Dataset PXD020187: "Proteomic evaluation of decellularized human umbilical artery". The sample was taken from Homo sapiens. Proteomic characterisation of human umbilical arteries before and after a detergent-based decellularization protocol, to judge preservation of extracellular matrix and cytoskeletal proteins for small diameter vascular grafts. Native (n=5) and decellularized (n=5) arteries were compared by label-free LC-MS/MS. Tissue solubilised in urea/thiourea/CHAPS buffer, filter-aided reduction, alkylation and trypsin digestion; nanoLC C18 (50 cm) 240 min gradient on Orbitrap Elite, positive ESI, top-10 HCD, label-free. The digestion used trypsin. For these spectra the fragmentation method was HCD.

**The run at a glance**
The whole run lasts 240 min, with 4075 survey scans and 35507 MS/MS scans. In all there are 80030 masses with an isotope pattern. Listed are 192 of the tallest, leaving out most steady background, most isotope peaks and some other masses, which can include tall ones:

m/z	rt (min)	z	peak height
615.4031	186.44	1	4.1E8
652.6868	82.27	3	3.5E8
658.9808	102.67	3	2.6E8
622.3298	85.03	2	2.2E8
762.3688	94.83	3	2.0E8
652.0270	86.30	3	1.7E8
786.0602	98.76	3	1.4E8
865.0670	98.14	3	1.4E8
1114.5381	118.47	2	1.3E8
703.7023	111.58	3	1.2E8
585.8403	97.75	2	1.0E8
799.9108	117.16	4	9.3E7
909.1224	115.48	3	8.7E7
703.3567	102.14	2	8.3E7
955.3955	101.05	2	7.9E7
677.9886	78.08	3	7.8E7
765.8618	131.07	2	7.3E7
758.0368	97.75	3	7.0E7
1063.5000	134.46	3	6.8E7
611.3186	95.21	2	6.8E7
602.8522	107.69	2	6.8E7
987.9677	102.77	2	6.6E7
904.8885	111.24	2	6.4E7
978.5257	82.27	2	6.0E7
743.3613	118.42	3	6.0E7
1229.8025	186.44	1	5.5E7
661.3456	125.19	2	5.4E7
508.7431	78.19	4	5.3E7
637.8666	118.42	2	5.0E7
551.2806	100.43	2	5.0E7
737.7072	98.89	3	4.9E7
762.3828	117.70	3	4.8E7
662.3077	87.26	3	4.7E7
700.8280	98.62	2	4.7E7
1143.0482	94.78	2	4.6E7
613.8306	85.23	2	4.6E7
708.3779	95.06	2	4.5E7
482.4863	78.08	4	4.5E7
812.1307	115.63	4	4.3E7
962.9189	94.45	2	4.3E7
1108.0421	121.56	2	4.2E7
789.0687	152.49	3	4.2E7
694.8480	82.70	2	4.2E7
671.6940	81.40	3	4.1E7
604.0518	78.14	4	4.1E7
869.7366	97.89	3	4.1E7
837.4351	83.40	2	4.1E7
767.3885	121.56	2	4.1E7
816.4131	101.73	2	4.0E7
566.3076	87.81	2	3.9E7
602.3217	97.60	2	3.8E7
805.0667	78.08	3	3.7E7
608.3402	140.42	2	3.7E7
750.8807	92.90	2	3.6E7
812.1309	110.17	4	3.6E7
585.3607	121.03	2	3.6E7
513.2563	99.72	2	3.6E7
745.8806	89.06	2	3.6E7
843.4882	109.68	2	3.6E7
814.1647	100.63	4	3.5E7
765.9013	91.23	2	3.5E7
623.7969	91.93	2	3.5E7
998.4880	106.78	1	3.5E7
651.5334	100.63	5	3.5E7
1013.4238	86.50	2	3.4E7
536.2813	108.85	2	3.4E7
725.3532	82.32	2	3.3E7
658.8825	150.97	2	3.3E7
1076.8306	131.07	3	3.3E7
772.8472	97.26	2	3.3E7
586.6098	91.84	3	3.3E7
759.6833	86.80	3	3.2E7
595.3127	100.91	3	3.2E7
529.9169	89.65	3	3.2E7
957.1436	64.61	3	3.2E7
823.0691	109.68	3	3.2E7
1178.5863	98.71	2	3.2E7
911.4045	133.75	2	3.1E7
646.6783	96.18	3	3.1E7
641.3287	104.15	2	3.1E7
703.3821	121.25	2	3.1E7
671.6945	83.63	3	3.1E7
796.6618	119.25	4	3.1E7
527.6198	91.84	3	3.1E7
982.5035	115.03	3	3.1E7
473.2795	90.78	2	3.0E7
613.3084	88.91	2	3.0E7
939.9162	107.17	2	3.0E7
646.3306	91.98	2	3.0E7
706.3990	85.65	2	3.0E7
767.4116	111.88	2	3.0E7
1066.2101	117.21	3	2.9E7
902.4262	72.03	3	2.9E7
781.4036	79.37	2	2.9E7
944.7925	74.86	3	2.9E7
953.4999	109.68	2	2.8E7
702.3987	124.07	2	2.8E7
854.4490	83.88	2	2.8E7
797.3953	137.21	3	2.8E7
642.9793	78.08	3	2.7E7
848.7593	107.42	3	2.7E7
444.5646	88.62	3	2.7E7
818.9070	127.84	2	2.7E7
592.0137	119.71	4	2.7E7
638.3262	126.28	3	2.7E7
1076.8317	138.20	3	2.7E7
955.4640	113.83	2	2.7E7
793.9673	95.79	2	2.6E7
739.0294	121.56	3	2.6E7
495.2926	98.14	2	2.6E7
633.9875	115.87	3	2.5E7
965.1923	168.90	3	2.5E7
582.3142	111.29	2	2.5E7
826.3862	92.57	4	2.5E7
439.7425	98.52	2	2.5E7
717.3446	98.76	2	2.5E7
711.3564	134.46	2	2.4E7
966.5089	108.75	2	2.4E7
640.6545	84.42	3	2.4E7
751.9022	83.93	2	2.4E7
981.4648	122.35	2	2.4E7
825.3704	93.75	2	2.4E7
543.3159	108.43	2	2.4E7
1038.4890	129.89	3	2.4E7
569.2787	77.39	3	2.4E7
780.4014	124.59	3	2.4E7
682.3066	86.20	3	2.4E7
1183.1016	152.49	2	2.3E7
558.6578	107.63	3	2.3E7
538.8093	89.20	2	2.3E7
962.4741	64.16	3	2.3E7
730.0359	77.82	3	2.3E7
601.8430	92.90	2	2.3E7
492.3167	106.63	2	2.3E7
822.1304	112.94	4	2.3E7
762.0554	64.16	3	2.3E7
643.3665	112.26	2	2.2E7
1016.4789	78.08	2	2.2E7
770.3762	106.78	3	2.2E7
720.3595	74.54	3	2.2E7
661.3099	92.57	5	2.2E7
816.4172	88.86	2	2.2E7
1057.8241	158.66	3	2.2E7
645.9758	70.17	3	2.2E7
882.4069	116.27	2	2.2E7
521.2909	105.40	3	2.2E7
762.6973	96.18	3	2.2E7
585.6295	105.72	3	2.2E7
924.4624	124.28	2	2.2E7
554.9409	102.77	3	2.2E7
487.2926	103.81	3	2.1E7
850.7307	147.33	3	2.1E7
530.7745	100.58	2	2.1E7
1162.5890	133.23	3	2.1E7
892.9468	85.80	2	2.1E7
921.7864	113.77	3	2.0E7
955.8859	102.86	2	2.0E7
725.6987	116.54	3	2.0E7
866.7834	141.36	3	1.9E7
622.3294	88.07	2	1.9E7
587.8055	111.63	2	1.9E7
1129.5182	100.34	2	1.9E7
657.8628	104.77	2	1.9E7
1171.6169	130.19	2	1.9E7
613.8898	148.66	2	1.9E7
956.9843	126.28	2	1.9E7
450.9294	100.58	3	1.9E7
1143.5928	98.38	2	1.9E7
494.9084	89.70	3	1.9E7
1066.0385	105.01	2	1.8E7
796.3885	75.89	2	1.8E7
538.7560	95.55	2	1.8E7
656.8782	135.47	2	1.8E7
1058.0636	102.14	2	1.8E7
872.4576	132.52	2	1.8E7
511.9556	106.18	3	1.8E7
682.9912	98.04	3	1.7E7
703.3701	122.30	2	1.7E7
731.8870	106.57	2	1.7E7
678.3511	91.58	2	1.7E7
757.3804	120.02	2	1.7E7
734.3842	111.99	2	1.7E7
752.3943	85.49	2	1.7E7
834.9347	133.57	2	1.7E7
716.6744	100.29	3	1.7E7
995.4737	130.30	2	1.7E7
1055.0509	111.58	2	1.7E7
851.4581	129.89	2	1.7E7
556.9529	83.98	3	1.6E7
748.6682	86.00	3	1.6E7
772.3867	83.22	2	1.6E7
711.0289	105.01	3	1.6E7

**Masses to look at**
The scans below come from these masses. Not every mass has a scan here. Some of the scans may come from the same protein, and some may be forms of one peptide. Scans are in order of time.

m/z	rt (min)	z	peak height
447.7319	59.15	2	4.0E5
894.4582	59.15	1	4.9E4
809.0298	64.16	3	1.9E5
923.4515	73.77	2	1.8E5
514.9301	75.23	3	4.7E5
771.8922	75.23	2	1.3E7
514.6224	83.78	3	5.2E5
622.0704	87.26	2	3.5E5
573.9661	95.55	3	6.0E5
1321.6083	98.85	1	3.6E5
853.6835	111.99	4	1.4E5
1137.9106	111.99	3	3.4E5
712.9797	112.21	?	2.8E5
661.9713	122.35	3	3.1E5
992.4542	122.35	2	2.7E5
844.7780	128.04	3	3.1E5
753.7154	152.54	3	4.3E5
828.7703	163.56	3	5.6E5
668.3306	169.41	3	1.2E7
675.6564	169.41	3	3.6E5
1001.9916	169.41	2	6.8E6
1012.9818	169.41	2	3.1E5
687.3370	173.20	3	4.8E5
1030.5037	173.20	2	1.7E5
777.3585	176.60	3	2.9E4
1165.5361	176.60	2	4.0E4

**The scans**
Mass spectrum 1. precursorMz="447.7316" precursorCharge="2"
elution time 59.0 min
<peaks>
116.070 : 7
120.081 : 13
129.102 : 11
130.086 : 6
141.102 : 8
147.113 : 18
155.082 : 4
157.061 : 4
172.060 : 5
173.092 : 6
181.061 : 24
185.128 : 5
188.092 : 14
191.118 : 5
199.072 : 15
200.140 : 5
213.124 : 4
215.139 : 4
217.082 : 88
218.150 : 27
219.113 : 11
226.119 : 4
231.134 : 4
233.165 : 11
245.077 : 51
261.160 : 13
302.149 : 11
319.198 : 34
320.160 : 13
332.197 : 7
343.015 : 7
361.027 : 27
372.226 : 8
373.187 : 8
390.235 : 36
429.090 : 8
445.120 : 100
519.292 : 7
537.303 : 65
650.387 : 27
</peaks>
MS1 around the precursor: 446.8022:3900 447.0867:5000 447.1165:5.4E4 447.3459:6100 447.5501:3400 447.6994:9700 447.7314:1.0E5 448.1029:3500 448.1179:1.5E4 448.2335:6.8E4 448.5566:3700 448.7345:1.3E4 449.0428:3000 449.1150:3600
Putative IDs:
- DEIFATAK (secure, 99%)
Source protein: Myosin-11 (MYH11, P35749)
Assigned peaks: 217.082 -> a2+; 537.303 -> y5+; 245.077 -> b2+; 390.235 -> y4+; 319.198 -> y3+; 650.387 -> y6+; 218.150 -> y2+; 147.113 -> y1+; 120.081 -> Imm-F; 320.160 -> internal-FAT; 261.160 -> internal-IF; 219.113 -> internal-FA; 302.149 -> internal-FAT-H2O; 233.165 -> internal-IF-CO; 129.102 -> y1-H2O+; 372.226 -> y4-H2O+; 519.292 -> y5-H2O+; 332.197 -> internal-IFA; 130.086 -> y1-NH3+; 173.092 -> internal-AT; 191.118 -> internal-FA-CO; 200.140 -> y2-H2O+; 155.082 -> internal-AT-H2O

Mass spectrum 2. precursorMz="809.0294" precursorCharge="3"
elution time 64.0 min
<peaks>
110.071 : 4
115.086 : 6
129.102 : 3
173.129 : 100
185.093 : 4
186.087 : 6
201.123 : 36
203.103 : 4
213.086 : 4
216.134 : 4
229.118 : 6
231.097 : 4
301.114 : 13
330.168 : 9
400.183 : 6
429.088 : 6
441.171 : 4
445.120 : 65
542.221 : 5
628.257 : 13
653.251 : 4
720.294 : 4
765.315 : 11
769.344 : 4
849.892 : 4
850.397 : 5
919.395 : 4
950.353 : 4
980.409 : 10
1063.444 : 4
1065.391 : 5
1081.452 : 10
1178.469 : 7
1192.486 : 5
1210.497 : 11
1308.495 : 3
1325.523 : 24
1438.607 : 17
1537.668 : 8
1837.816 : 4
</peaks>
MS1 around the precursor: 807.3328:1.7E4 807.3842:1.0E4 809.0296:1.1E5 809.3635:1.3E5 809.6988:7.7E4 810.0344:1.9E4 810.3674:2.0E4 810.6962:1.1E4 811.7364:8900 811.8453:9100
Putative IDs:
- M[Oxidation]AAERGAGQQQSQ[Deamidated]EMMEVDRR (outside chance, 10%)
- M[Oxidation]AAERGAGQQ[Deamidated]QSQEMMEVDRR (outside chance, 10%)
- M[Oxidation]AAERGAGQQQ[Deamidated]SQEMMEVDRR (outside chance, 10%)
- something else (favoured, 70%)
The fragments leave the site open.
Source protein: Protein phosphatase 1 regulatory subunit 7 (PPP1R7, Q15435), if the peptide is right
Assigned peaks for the first candidate: 1537.668 -> y12+; 769.344 -> y12++; 919.395 -> y7-NH3+

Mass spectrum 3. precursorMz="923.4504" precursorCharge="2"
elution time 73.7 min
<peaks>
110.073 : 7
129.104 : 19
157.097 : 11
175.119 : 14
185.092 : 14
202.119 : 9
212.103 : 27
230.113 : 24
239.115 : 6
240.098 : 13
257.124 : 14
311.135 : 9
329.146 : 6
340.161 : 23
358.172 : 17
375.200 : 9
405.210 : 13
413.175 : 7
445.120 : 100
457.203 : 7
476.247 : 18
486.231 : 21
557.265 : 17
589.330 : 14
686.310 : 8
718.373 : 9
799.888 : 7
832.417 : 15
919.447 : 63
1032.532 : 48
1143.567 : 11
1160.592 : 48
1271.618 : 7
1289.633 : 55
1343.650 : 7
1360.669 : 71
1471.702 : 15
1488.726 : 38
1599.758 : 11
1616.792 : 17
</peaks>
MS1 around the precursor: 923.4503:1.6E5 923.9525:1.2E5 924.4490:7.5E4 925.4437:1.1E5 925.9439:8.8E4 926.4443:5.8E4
Putative IDs:
- [Carbamidomethyl]-ATQQAEQLSNELATER (favoured, 70%)
- something else (outside chance, 30%)
Source protein: Myosin-11 (MYH11, P35749), if the peptide is right
Assigned peaks: 1360.669 -> y12+; 919.447 -> y8+; 1289.633 -> y11+; 1032.532 -> y9+; 1160.592 -> y10+; 1488.726 -> y13+; 212.103 -> b2-H2O+; 230.113 -> b2+; 340.161 -> b3-H2O+; 486.231 -> b4+; 476.247 -> y4+; 1616.792 -> y14+; 358.172 -> b3+; 557.265 -> b5+; 832.417 -> y7+; 1471.702 -> y13-NH3+; 175.119 -> y1+; 589.330 -> y5+; 257.124 -> internal-QQ; 405.210 -> y3+; 1143.567 -> y10-NH3+; 1599.758 -> y14-NH3+; 311.135 -> internal-QAE-H2O; 202.119 -> a2+; 718.373 -> y6+; 686.310 -> b6+; 799.888 -> y14-H2O++; 1271.618 -> y11-H2O+; 457.203 -> internal-QQAE; 1343.650 -> y12-NH3+; 329.146 -> internal-QAE

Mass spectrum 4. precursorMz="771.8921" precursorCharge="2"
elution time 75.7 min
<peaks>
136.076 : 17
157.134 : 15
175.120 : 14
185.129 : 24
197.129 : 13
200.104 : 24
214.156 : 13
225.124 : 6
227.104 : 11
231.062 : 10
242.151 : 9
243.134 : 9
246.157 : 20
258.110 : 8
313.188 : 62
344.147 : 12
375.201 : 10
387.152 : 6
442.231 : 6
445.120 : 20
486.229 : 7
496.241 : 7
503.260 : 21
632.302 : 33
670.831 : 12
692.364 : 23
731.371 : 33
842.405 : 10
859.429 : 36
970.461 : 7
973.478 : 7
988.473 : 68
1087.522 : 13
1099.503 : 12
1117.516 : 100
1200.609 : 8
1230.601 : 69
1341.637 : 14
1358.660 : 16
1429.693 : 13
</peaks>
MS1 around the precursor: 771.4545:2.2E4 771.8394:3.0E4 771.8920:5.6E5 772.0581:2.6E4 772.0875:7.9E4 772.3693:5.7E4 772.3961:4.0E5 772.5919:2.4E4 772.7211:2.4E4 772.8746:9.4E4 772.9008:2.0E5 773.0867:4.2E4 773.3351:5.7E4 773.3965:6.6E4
Putative IDs:
- IAQLEEQVEQEAR (secure, 99%)
Source protein: Myosin-11 (MYH11, P35749)
Assigned peaks: 1117.516 -> y9+; 1230.601 -> y10+; 988.473 -> y8+; 313.188 -> b3+; 859.429 -> y7+; 632.302 -> y5+; 731.371 -> y6+; 200.104 -> internal-AQ; 185.129 -> b2+; 503.260 -> y4+; 246.157 -> y2+; 1358.660 -> y11+; 157.134 -> a2+; 175.120 -> y1+; 1341.637 -> y11-NH3+; 1429.693 -> y12+; 214.156 -> internal-QL-CO; 1099.503 -> y9-H2O+; 670.831 -> y11-H2O++; 842.405 -> y7-NH3+; 375.201 -> y3+; 242.151 -> internal-QL; 243.134 -> internal-LE; 258.110 -> internal-EQ; 970.461 -> y8-H2O+; 486.229 -> y4-NH3+; 387.152 -> internal-EEQ; 225.124 -> internal-LE-H2O; 442.231 -> internal-AQLE

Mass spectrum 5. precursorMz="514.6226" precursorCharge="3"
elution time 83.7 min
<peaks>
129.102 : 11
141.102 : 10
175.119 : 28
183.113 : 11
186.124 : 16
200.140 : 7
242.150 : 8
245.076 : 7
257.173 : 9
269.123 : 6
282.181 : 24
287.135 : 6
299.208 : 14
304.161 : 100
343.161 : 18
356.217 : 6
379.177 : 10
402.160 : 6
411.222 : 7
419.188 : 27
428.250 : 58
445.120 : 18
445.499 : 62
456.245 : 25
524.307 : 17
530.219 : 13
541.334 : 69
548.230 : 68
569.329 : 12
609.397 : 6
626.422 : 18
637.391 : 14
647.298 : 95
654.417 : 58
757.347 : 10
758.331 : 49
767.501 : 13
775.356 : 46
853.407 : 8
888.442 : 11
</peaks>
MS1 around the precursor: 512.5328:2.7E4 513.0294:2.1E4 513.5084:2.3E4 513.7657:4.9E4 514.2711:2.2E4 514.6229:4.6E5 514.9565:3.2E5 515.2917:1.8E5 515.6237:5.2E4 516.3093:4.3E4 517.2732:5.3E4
Putative IDs:
- [Carbamidomethyl]-LKEILLQVEDER (uncertain, 60%)
- LK[Carbamidomethyl]EILLQVEDER (outside chance, 15%)
- something else (outside chance, 25%)
The fragments leave the site open.
Source protein: Myosin-11 (MYH11, P35749), if the peptide is right
Assigned peaks for the first candidate: 304.161 -> y2+; 647.298 -> y5+; 541.334 -> b4+; 548.230 -> y4+; 654.417 -> b5+; 428.250 -> b3+; 758.331 -> y6-NH3+; 775.356 -> y6+; 175.119 -> y1+; 419.188 -> y3+; 282.181 -> b2-NH3+; 626.422 -> a5+; 524.307 -> b4-NH3+; 637.391 -> b5-NH3+; 299.208 -> b2+; 767.501 -> b6+; 530.219 -> y4-H2O+; 888.442 -> y7+; 757.347 -> y6-H2O+; 141.102 -> b2-H2O++; 379.177 -> y6-H2O++; 242.150 -> internal-LQ; 411.222 -> b3-NH3+; 245.076 -> internal-ED; 402.160 -> y3-NH3+; 287.135 -> y2-NH3+; 356.217 -> internal-EIL

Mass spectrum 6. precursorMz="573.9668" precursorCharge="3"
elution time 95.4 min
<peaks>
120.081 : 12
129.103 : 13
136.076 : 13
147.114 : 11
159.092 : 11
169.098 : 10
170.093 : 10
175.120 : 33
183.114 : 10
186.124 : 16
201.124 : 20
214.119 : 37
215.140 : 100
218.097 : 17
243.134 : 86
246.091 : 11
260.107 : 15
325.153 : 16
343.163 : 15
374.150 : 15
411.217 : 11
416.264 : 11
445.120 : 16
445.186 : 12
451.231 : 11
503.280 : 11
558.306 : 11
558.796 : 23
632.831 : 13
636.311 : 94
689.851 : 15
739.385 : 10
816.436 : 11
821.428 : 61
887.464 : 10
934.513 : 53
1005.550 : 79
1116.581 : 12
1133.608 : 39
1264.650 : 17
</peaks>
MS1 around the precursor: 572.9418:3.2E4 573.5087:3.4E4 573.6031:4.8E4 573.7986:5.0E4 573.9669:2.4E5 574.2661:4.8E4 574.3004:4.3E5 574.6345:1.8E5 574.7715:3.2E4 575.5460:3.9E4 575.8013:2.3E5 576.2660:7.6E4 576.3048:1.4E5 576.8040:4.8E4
Putative IDs:
- LEVNMQALK[Carbamidomethyl]GQFER (favoured, 75%)
- something else (outside chance, 25%)
Source protein: Myosin-11 (MYH11, P35749), if the peptide is right
Assigned peaks: 215.140 -> a2+; 636.311 -> y5+; 243.134 -> b2+; 1005.550 -> y8+; 821.428 -> y6+; 934.513 -> y7+; 1133.608 -> y9+; 214.119 -> internal-VN; 175.120 -> y1+; 558.796 -> y9-NH3++; 1264.650 -> y10+; 218.097 -> internal-NM-CO; 186.124 -> internal-VN-CO; 325.153 -> internal-EVN-H2O; 260.107 -> internal-MQ; 343.163 -> internal-EVN; 689.851 -> y11++; 374.150 -> internal-NMQ; 632.831 -> y10++; 120.081 -> Imm-F; 1116.581 -> y9-NH3+; 445.186 -> internal-NMQA; 411.217 -> y6++; 246.091 -> internal-NM; 451.231 -> y3+; 503.280 -> y8++; 558.306 -> y9-H2O++; 739.385 -> y12++

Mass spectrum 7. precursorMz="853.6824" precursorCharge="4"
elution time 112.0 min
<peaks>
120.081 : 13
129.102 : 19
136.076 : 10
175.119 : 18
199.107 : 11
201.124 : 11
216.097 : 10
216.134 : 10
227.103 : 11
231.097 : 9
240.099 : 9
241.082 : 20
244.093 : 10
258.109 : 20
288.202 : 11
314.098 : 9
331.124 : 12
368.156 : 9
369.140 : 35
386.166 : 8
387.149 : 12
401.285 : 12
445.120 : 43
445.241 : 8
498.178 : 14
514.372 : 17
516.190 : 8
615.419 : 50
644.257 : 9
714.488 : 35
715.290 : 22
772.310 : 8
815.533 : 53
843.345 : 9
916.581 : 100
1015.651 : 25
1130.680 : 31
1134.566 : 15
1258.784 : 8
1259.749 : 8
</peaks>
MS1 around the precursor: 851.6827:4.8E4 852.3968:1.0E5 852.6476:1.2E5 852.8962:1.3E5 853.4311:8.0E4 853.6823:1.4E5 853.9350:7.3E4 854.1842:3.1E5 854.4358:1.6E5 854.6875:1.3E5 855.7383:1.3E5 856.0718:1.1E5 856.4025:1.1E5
Putative IDs:
- EEQEQQAEVSKPTPTPEGTSQDVTTVTLLLR (secure, 98%)
Source protein: Smoothelin (SMTN, P53814)
Assigned peaks: 916.581 -> y8+; 815.533 -> y7+; 615.419 -> y5+; 714.488 -> y6+; 369.140 -> b3-H2O+; 1130.680 -> y10+; 1015.651 -> y9+; 258.109 -> internal-EQ; 241.082 -> b2-H2O+; 175.119 -> y1+; 514.372 -> y4+; 498.178 -> b4-H2O+; 401.285 -> y3+; 387.149 -> b3+; 331.124 -> internal-SQD; 201.124 -> internal-VT; 288.202 -> y2+; 227.103 -> internal-PE; 199.107 -> internal-PT; 244.093 -> internal-QD; 216.097 -> internal-SQ; 216.134 -> internal-SK; 231.097 -> a2+; 843.345 -> b7+; 644.257 -> b5+; 240.099 -> internal-EQ-H2O; 368.156 -> internal-QEQ-H2O; 386.166 -> internal-QEQ; 516.190 -> b4+; 772.310 -> b6+

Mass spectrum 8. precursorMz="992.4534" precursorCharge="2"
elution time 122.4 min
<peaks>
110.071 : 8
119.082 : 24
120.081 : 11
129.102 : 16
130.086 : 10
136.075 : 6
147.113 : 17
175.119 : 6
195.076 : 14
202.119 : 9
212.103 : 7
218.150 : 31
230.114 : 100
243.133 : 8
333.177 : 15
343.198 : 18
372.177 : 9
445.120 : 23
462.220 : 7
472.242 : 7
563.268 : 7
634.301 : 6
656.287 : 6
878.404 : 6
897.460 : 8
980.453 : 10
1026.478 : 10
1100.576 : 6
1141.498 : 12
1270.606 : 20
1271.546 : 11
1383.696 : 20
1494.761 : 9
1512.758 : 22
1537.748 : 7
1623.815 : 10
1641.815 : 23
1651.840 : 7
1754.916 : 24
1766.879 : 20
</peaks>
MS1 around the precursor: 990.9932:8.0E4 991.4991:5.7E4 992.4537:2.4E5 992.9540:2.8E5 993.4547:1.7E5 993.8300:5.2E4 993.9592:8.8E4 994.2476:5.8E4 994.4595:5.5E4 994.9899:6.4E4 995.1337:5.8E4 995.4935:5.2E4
Putative IDs:
- TQLEELEDELQATEDAK with a sodium ion in place of a proton (+21.982 Da) (unlocalised) (probable, 90%)
Source protein: Myosin-11 (MYH11, P35749) (or a close relative)
Assigned peaks: 230.114 -> b2+; 218.150 -> y2+; 343.198 -> b3+; 147.113 -> y1+; 129.102 -> y1-H2O+; 333.177 -> y3+; 1141.498 -> y10+; 1026.478 -> y9+; 130.086 -> y1-NH3+; 372.177 -> internal-LEE; 202.119 -> a2+; 243.133 -> internal-LE; 563.268 -> y5+; 212.103 -> b2-H2O+; 462.220 -> y4+; 472.242 -> b4+; 634.301 -> y6+

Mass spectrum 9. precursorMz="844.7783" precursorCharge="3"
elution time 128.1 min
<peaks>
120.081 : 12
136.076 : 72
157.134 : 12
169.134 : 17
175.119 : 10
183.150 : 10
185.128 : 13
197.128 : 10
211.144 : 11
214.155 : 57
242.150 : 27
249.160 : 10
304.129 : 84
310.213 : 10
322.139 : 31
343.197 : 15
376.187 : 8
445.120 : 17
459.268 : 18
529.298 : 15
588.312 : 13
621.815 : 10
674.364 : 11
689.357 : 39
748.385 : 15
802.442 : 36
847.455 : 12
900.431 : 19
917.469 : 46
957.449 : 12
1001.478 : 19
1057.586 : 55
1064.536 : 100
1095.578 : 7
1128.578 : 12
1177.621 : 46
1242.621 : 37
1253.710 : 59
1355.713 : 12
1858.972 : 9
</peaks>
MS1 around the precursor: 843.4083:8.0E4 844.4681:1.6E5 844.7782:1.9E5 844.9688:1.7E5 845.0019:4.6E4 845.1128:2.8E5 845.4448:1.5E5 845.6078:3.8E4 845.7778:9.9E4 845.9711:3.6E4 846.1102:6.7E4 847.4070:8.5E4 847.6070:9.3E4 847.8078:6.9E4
Putative IDs:
- SDSAFWLTRILKPWPM[Oxidation]VNQAR (uncertain, 45%)
- something else (uncertain, 55%)
Source protein: F-box only protein 47 (FBXO47, Q5MNV8), if the peptide is right
Assigned peaks: 1064.536 -> b9+; 1177.621 -> b10+; 1242.621 -> y10+; 120.081 -> Imm-F; 1355.713 -> y11+; 621.815 -> y10++; 175.119 -> y1+

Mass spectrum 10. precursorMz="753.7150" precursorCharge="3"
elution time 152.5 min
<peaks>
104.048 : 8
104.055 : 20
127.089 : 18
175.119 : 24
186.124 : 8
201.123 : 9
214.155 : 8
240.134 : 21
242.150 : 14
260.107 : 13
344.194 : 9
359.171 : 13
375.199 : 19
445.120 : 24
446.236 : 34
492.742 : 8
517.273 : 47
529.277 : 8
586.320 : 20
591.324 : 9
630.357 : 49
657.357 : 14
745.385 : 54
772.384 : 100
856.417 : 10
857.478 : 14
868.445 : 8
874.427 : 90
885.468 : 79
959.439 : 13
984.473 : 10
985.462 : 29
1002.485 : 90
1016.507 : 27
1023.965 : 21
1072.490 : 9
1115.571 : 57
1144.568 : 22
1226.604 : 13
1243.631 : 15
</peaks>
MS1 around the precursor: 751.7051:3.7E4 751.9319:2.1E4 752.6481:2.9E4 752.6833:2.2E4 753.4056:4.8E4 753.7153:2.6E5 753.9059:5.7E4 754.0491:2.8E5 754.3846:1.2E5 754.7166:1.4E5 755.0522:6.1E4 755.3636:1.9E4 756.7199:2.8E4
Putative IDs:
- [Carbamidomethyl]-AKSLEADLMQLQEDLAAAER (uncertain, 40%)
- AK[Carbamidomethyl]SLEADLMQLQEDLAAAER (outside chance, 35%)
- something else (outside chance, 25%)
The fragments leave the site open.
Source protein: Myosin-11 (MYH11, P35749), if the peptide is right
Assigned peaks for the first candidate: 772.384 -> b7+; 874.427 -> y8+; 1002.485 -> y9+; 885.468 -> b8+; 1115.571 -> y10+; 745.385 -> y7+; 630.357 -> y6+; 517.273 -> y5+; 446.236 -> y4+; 985.462 -> y9-NH3+; 1016.507 -> b9+; 175.119 -> y1+; 1144.568 -> b10+; 240.134 -> b2-NH3+; 586.320 -> b5+; 375.199 -> y3+; 1243.631 -> y11+; 657.357 -> b6+; 857.478 -> a8+; 242.150 -> internal-QL; 260.107 -> internal-MQ; 1226.604 -> y11-NH3+; 856.417 -> y8-H2O+; 984.473 -> y9-H2O+; 201.123 -> internal-SL; 344.194 -> b3+; 214.155 -> internal-QL-CO; 492.742 -> y9-H2O++; 868.445 -> b8-NH3+

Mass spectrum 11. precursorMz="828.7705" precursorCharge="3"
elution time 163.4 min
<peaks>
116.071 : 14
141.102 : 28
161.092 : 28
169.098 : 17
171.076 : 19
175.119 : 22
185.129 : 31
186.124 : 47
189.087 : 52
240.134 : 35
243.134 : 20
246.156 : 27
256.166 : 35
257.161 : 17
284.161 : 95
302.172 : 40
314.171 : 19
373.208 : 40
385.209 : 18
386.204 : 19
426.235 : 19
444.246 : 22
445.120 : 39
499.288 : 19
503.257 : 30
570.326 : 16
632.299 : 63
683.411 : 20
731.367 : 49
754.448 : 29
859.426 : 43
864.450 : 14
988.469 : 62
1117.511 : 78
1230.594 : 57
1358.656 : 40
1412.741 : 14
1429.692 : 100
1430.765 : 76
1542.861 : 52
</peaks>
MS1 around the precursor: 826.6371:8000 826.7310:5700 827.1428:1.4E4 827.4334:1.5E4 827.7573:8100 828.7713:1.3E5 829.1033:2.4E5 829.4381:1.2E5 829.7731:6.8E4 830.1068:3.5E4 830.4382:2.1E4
Against scan 4, this peptide measures about 941.52 Da heavier. The peaks in common include scan 4's y5+, y6+, y7+, y8+, y9+, y10+, y11+ and y12+.
Putative IDs:
- STIAALEAK[Carbamidomethyl]IAQLEEQVEQEAR (favoured, 70%)
- something else (outside chance, 30%)
Source protein: Myosin-11 (MYH11, P35749), if the peptide is right
Assigned peaks: 1429.692 -> y12+; 284.161 -> b3-H2O+; 1117.511 -> y9+; 632.299 -> y5+; 988.469 -> y8+; 1230.594 -> y10+; 189.087 -> b2+; 731.367 -> y6+; 859.426 -> y7+; 373.208 -> b4+; 302.172 -> b3+; 1358.656 -> y11+; 256.166 -> internal-IAA; 185.129 -> internal-IA; 503.257 -> y4+; 161.092 -> a2+; 246.156 -> y2+; 444.246 -> b5+; 175.119 -> y1+; 243.134 -> internal-LE; 386.204 -> internal-EAK[Carbamidomethyl]; 499.288 -> internal-LEAK[Carbamidomethyl]; 314.171 -> internal-ALE; 171.076 -> b2-H2O+; 426.235 -> b5-H2O+; 385.209 -> internal-AALE; 257.161 -> internal-AK[Carbamidomethyl]; 864.450 -> y14++

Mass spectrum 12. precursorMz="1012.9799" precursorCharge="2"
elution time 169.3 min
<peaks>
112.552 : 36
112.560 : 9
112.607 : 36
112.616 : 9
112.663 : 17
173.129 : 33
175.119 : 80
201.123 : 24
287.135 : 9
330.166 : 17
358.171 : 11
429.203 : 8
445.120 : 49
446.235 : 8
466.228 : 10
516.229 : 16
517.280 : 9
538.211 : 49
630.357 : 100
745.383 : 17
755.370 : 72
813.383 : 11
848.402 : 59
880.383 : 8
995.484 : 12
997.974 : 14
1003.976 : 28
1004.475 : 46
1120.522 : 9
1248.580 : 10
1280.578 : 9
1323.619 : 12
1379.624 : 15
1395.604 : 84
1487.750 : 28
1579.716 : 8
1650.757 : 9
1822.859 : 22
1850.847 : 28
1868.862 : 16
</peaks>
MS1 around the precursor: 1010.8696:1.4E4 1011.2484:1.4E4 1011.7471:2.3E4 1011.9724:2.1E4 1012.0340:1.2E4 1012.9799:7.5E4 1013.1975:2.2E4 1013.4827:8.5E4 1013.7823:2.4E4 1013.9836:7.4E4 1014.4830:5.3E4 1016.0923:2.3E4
Putative IDs:
- SLEADLMQLQEDLAAAER with a sodium ion in place of a proton (+21.982 Da); the site is not settled (probable, 90%)
Source protein: Myosin-11 (MYH11, P35749)
Assigned peaks: 630.357 -> y6+; 1395.604 -> b12+; 175.119 -> y1+; 848.402 -> y15++; 538.211 -> b5+; 1004.475 -> p-NH3++; 173.129 -> a2+; 1003.976 -> p-H2O++; 1487.750 -> y13+; 1850.847 -> b17+; 201.123 -> b2+; 1822.859 -> a17+; 745.383 -> y7+; 330.166 -> b3+; 358.171 -> y3-NH3+; 1280.578 -> b11+; 1650.757 -> b15+; 287.135 -> y2-NH3+; 1579.716 -> b14+; 446.235 -> y4+

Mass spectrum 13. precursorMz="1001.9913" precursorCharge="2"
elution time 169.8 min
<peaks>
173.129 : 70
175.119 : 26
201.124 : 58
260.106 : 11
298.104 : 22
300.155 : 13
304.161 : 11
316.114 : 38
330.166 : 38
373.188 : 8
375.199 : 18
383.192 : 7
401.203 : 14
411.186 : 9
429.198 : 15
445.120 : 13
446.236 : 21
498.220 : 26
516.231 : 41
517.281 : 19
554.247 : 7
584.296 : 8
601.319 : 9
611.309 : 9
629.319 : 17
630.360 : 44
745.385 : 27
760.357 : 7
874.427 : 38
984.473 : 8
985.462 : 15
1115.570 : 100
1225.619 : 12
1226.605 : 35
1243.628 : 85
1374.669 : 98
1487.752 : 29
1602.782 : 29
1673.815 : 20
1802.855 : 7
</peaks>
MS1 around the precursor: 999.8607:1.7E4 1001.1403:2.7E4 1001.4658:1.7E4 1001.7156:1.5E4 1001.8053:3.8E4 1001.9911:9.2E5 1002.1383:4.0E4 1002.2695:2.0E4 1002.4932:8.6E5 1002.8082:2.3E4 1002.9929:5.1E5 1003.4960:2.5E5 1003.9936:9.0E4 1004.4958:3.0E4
Compared with scan 12, the neutral mass is about 21.98 Da lighter. The peaks in common include that scan's b2+, b3+, y1+, y4+, y6+, y7+ and y13+. Shifted by that mass: scan 12's b5+ to 516.231.
Putative IDs:
- SLEADLMQLQEDLAAAER (secure, 99%)
Source protein: Myosin-11 (MYH11, P35749)
Assigned peaks: 1115.570 -> y10+; 1374.669 -> y12+; 1243.628 -> y11+; 173.129 -> a2+; 201.124 -> b2+; 630.360 -> y6+; 516.231 -> b5+; 316.114 -> internal-EAD; 874.427 -> y8+; 330.166 -> b3+; 1226.605 -> y11-NH3+; 1487.752 -> y13+; 1602.782 -> y14+; 745.385 -> y7+; 175.119 -> y1+; 498.220 -> b5-H2O+; 298.104 -> internal-EAD-H2O; 446.236 -> y4+; 1673.815 -> y15+; 375.199 -> y3+; 629.319 -> b6+; 985.462 -> y9-NH3+; 429.198 -> internal-LEAD; 401.203 -> b4+; 300.155 -> internal-ADL; 1225.619 -> y11-H2O+; 260.106 -> internal-MQ; 304.161 -> y2+; 611.309 -> b6-H2O+; 601.319 -> a6+; 984.473 -> b9-NH3+; 373.188 -> internal-LMQ; 1802.855 -> y16+; 383.192 -> b4-H2O+; 760.357 -> b7+

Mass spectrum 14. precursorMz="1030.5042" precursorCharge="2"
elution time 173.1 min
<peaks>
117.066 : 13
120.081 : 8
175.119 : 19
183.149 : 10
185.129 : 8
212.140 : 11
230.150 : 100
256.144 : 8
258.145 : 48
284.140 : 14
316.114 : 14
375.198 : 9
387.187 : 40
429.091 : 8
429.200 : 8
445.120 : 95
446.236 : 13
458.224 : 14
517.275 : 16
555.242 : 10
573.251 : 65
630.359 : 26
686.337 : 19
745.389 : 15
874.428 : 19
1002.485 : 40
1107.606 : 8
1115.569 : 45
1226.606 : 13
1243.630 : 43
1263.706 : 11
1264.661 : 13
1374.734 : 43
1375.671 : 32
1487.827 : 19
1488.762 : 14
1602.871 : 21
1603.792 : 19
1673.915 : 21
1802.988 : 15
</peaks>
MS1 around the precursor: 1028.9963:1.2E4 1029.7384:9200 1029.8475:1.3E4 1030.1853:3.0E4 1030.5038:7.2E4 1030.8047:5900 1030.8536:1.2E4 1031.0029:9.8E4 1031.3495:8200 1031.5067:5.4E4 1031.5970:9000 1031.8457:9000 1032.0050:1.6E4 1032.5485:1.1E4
Compared with scan 13, the neutral mass is about 57.03 Da heavier. Recurring here: scan 13's y1+, y3+, y4+, y6+, y7+, y8+, y10+ and y11+. Shifted by that mass: scan 13's b2+ to 258.145, b3+ to 387.187, b4+ to 458.224, b5+ to 573.251, b6+ to 686.337.
Putative IDs:
- [Carbamidomethyl]-SLEADLMQLQEDLAAAER (favoured, 70%)
- something else (outside chance, 30%)
Source protein: Myosin-11 (MYH11, P35749), if the peptide is right
Assigned peaks: 230.150 -> a2+; 573.251 -> b5+; 258.145 -> b2+; 1115.569 -> y10+; 1243.630 -> y11+; 387.187 -> b3+; 1002.485 -> y9+; 630.359 -> y6+; 686.337 -> b6+; 874.428 -> y8+; 175.119 -> y1+; 517.275 -> y5+; 745.389 -> y7+; 458.224 -> b4+; 316.114 -> internal-EAD; 1226.606 -> y11-NH3+; 446.236 -> y4+; 117.066 -> a1+; 555.242 -> b5-H2O+; 375.198 -> y3+; 429.200 -> internal-LEAD; 185.129 -> internal-LA

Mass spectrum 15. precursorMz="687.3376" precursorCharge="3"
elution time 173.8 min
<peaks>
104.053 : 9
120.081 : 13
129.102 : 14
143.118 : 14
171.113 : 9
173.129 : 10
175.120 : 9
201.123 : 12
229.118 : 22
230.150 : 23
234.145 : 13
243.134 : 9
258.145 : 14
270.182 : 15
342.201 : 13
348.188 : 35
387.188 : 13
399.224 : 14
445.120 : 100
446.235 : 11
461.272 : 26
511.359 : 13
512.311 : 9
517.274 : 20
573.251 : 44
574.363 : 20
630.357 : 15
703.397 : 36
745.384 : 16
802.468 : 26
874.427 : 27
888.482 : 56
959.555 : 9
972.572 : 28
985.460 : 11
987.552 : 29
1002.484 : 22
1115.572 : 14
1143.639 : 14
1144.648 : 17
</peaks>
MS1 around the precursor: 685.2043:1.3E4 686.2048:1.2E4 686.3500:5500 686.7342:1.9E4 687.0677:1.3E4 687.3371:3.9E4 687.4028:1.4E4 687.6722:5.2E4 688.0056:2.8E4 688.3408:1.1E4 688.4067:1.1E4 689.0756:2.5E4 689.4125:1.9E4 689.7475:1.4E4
Compared with scan 13, this peptide measures about 57.02 Da heavier. Recurring here: scan 13's y1+, y4+, y6+, y7+, y8+ and y10+. Shifted by that mass: that scan's b2+ to 258.145, b3+ to 387.188, b5+ to 573.251.
Putative IDs:
- [Carbamidomethyl]-SLEADLMQLQEDLAAAER (favoured, 70%)
- something else (outside chance, 30%)
Source protein: Myosin-11 (MYH11, P35749), if the peptide is right
Assigned peaks: 573.251 -> b5+; 874.427 -> y8+; 230.150 -> a2+; 1002.484 -> y9+; 517.274 -> y5+; 745.384 -> y7+; 630.357 -> y6+; 1115.572 -> y10+; 258.145 -> b2+; 387.188 -> b3+; 446.235 -> y4+; 985.460 -> y9-NH3+; 104.053 -> Imm-M; 175.120 -> y1+

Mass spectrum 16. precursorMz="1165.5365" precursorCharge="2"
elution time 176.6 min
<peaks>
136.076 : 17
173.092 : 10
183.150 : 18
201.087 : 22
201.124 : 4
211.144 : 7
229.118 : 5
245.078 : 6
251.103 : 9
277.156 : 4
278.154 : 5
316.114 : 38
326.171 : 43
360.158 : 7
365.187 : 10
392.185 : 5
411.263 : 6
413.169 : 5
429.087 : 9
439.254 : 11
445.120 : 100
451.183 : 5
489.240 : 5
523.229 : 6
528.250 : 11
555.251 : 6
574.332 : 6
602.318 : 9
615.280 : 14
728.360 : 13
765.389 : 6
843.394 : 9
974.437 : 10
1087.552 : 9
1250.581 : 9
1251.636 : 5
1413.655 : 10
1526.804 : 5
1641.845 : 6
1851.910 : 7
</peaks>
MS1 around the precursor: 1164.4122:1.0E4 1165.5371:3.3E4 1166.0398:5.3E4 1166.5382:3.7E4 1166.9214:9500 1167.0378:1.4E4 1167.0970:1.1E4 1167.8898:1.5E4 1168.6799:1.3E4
Putative IDs:
- AEDYPIDLYYLMDLSYSMK (secure, 99%)
Source protein: Integrin beta-1 (ITGB1, P05556)
Assigned peaks: 326.171 -> internal-PID; 316.114 -> b3+; 201.087 -> b2+; 136.076 -> Imm-Y; 615.280 -> y5+; 728.360 -> y6+; 528.250 -> y4+; 439.254 -> internal-PIDL; 974.437 -> y8+; 365.187 -> y3+; 173.092 -> a2+; 1413.655 -> y11+; 602.318 -> internal-PIDLY; 1250.581 -> y10+; 843.394 -> y7+; 1851.910 -> y15+; 360.158 -> internal-LMD; 765.389 -> internal-PIDLYY; 278.154 -> y2+; 392.185 -> internal-DLY

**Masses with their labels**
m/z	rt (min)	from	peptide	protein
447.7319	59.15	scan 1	DEIFATAK	MYH11
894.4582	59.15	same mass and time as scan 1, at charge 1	DEIFATAK	MYH11
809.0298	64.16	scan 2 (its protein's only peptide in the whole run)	M[Oxidation]AAERGAGQQQSQ[Deamidated]EMMEVDRR (only a guess)	PPP1R7, if the peptide is right (rests on one peptide)
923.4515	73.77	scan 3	[Carbamidomethyl]-ATQQAEQLSNELATER (uncertain)	MYH11, if the peptide is right
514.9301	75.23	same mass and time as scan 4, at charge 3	IAQLEEQVEQEAR	MYH11
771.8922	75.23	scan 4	IAQLEEQVEQEAR	MYH11
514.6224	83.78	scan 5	[Carbamidomethyl]-LKEILLQVEDER (uncertain)	MYH11, if the peptide is right
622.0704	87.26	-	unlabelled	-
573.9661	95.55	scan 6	LEVNMQALK[Carbamidomethyl]GQFER (uncertain)	MYH11, if the peptide is right
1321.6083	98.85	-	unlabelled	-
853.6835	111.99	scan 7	EEQEQQAEVSKPTPTPEGTSQDVTTVTLLLR	SMTN
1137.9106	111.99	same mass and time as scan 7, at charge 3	EEQEQQAEVSKPTPTPEGTSQDVTTVTLLLR	SMTN
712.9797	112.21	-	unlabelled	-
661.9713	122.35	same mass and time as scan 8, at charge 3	TQLEELEDELQATEDAK and a sodium ion in place of a proton (+21.982 Da), position not fixed by the fragments	MYH11 (or a close relative)
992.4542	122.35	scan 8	TQLEELEDELQATEDAK plus a sodium ion in place of a proton (+21.982 Da), site not determined	MYH11 (or a close relative)
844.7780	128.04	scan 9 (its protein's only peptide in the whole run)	SDSAFWLTRILKPWPM[Oxidation]VNQAR (only a guess)	FBXO47, if the peptide is right (rests on one peptide)
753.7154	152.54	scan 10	[Carbamidomethyl]-AKSLEADLMQLQEDLAAAER (only a guess)	MYH11, if the peptide is right
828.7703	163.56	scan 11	STIAALEAK[Carbamidomethyl]IAQLEEQVEQEAR (uncertain)	MYH11, if the peptide is right
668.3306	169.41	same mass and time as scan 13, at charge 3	SLEADLMQLQEDLAAAER	MYH11
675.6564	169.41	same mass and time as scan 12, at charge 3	SLEADLMQLQEDLAAAER + a sodium ion in place of a proton (+21.982 Da) (site open)	MYH11
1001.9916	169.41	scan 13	SLEADLMQLQEDLAAAER	MYH11
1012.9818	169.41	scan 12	SLEADLMQLQEDLAAAER plus a sodium ion in place of a proton (+21.982 Da), site not determined	MYH11
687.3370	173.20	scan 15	[Carbamidomethyl]-SLEADLMQLQEDLAAAER (uncertain)	MYH11, if the peptide is right
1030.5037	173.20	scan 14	[Carbamidomethyl]-SLEADLMQLQEDLAAAER (uncertain)	MYH11, if the peptide is right
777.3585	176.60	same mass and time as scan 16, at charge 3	AEDYPIDLYYLMDLSYSMK	ITGB1
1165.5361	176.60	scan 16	AEDYPIDLYYLMDLSYSMK	ITGB1

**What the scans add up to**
- Scans 1, 4, 8, 12 and 13: 4 peptides of Myosin-11 (MYH11, P35749). These scans cover residues 1546-1562, 1669-1676, 1684-1701 and 1823-1835 of its 1972 residues. 1 of the peptides could also come from a close relative. Scans 3, 5, 6, 10, 11, 14 and 15 may belong here too.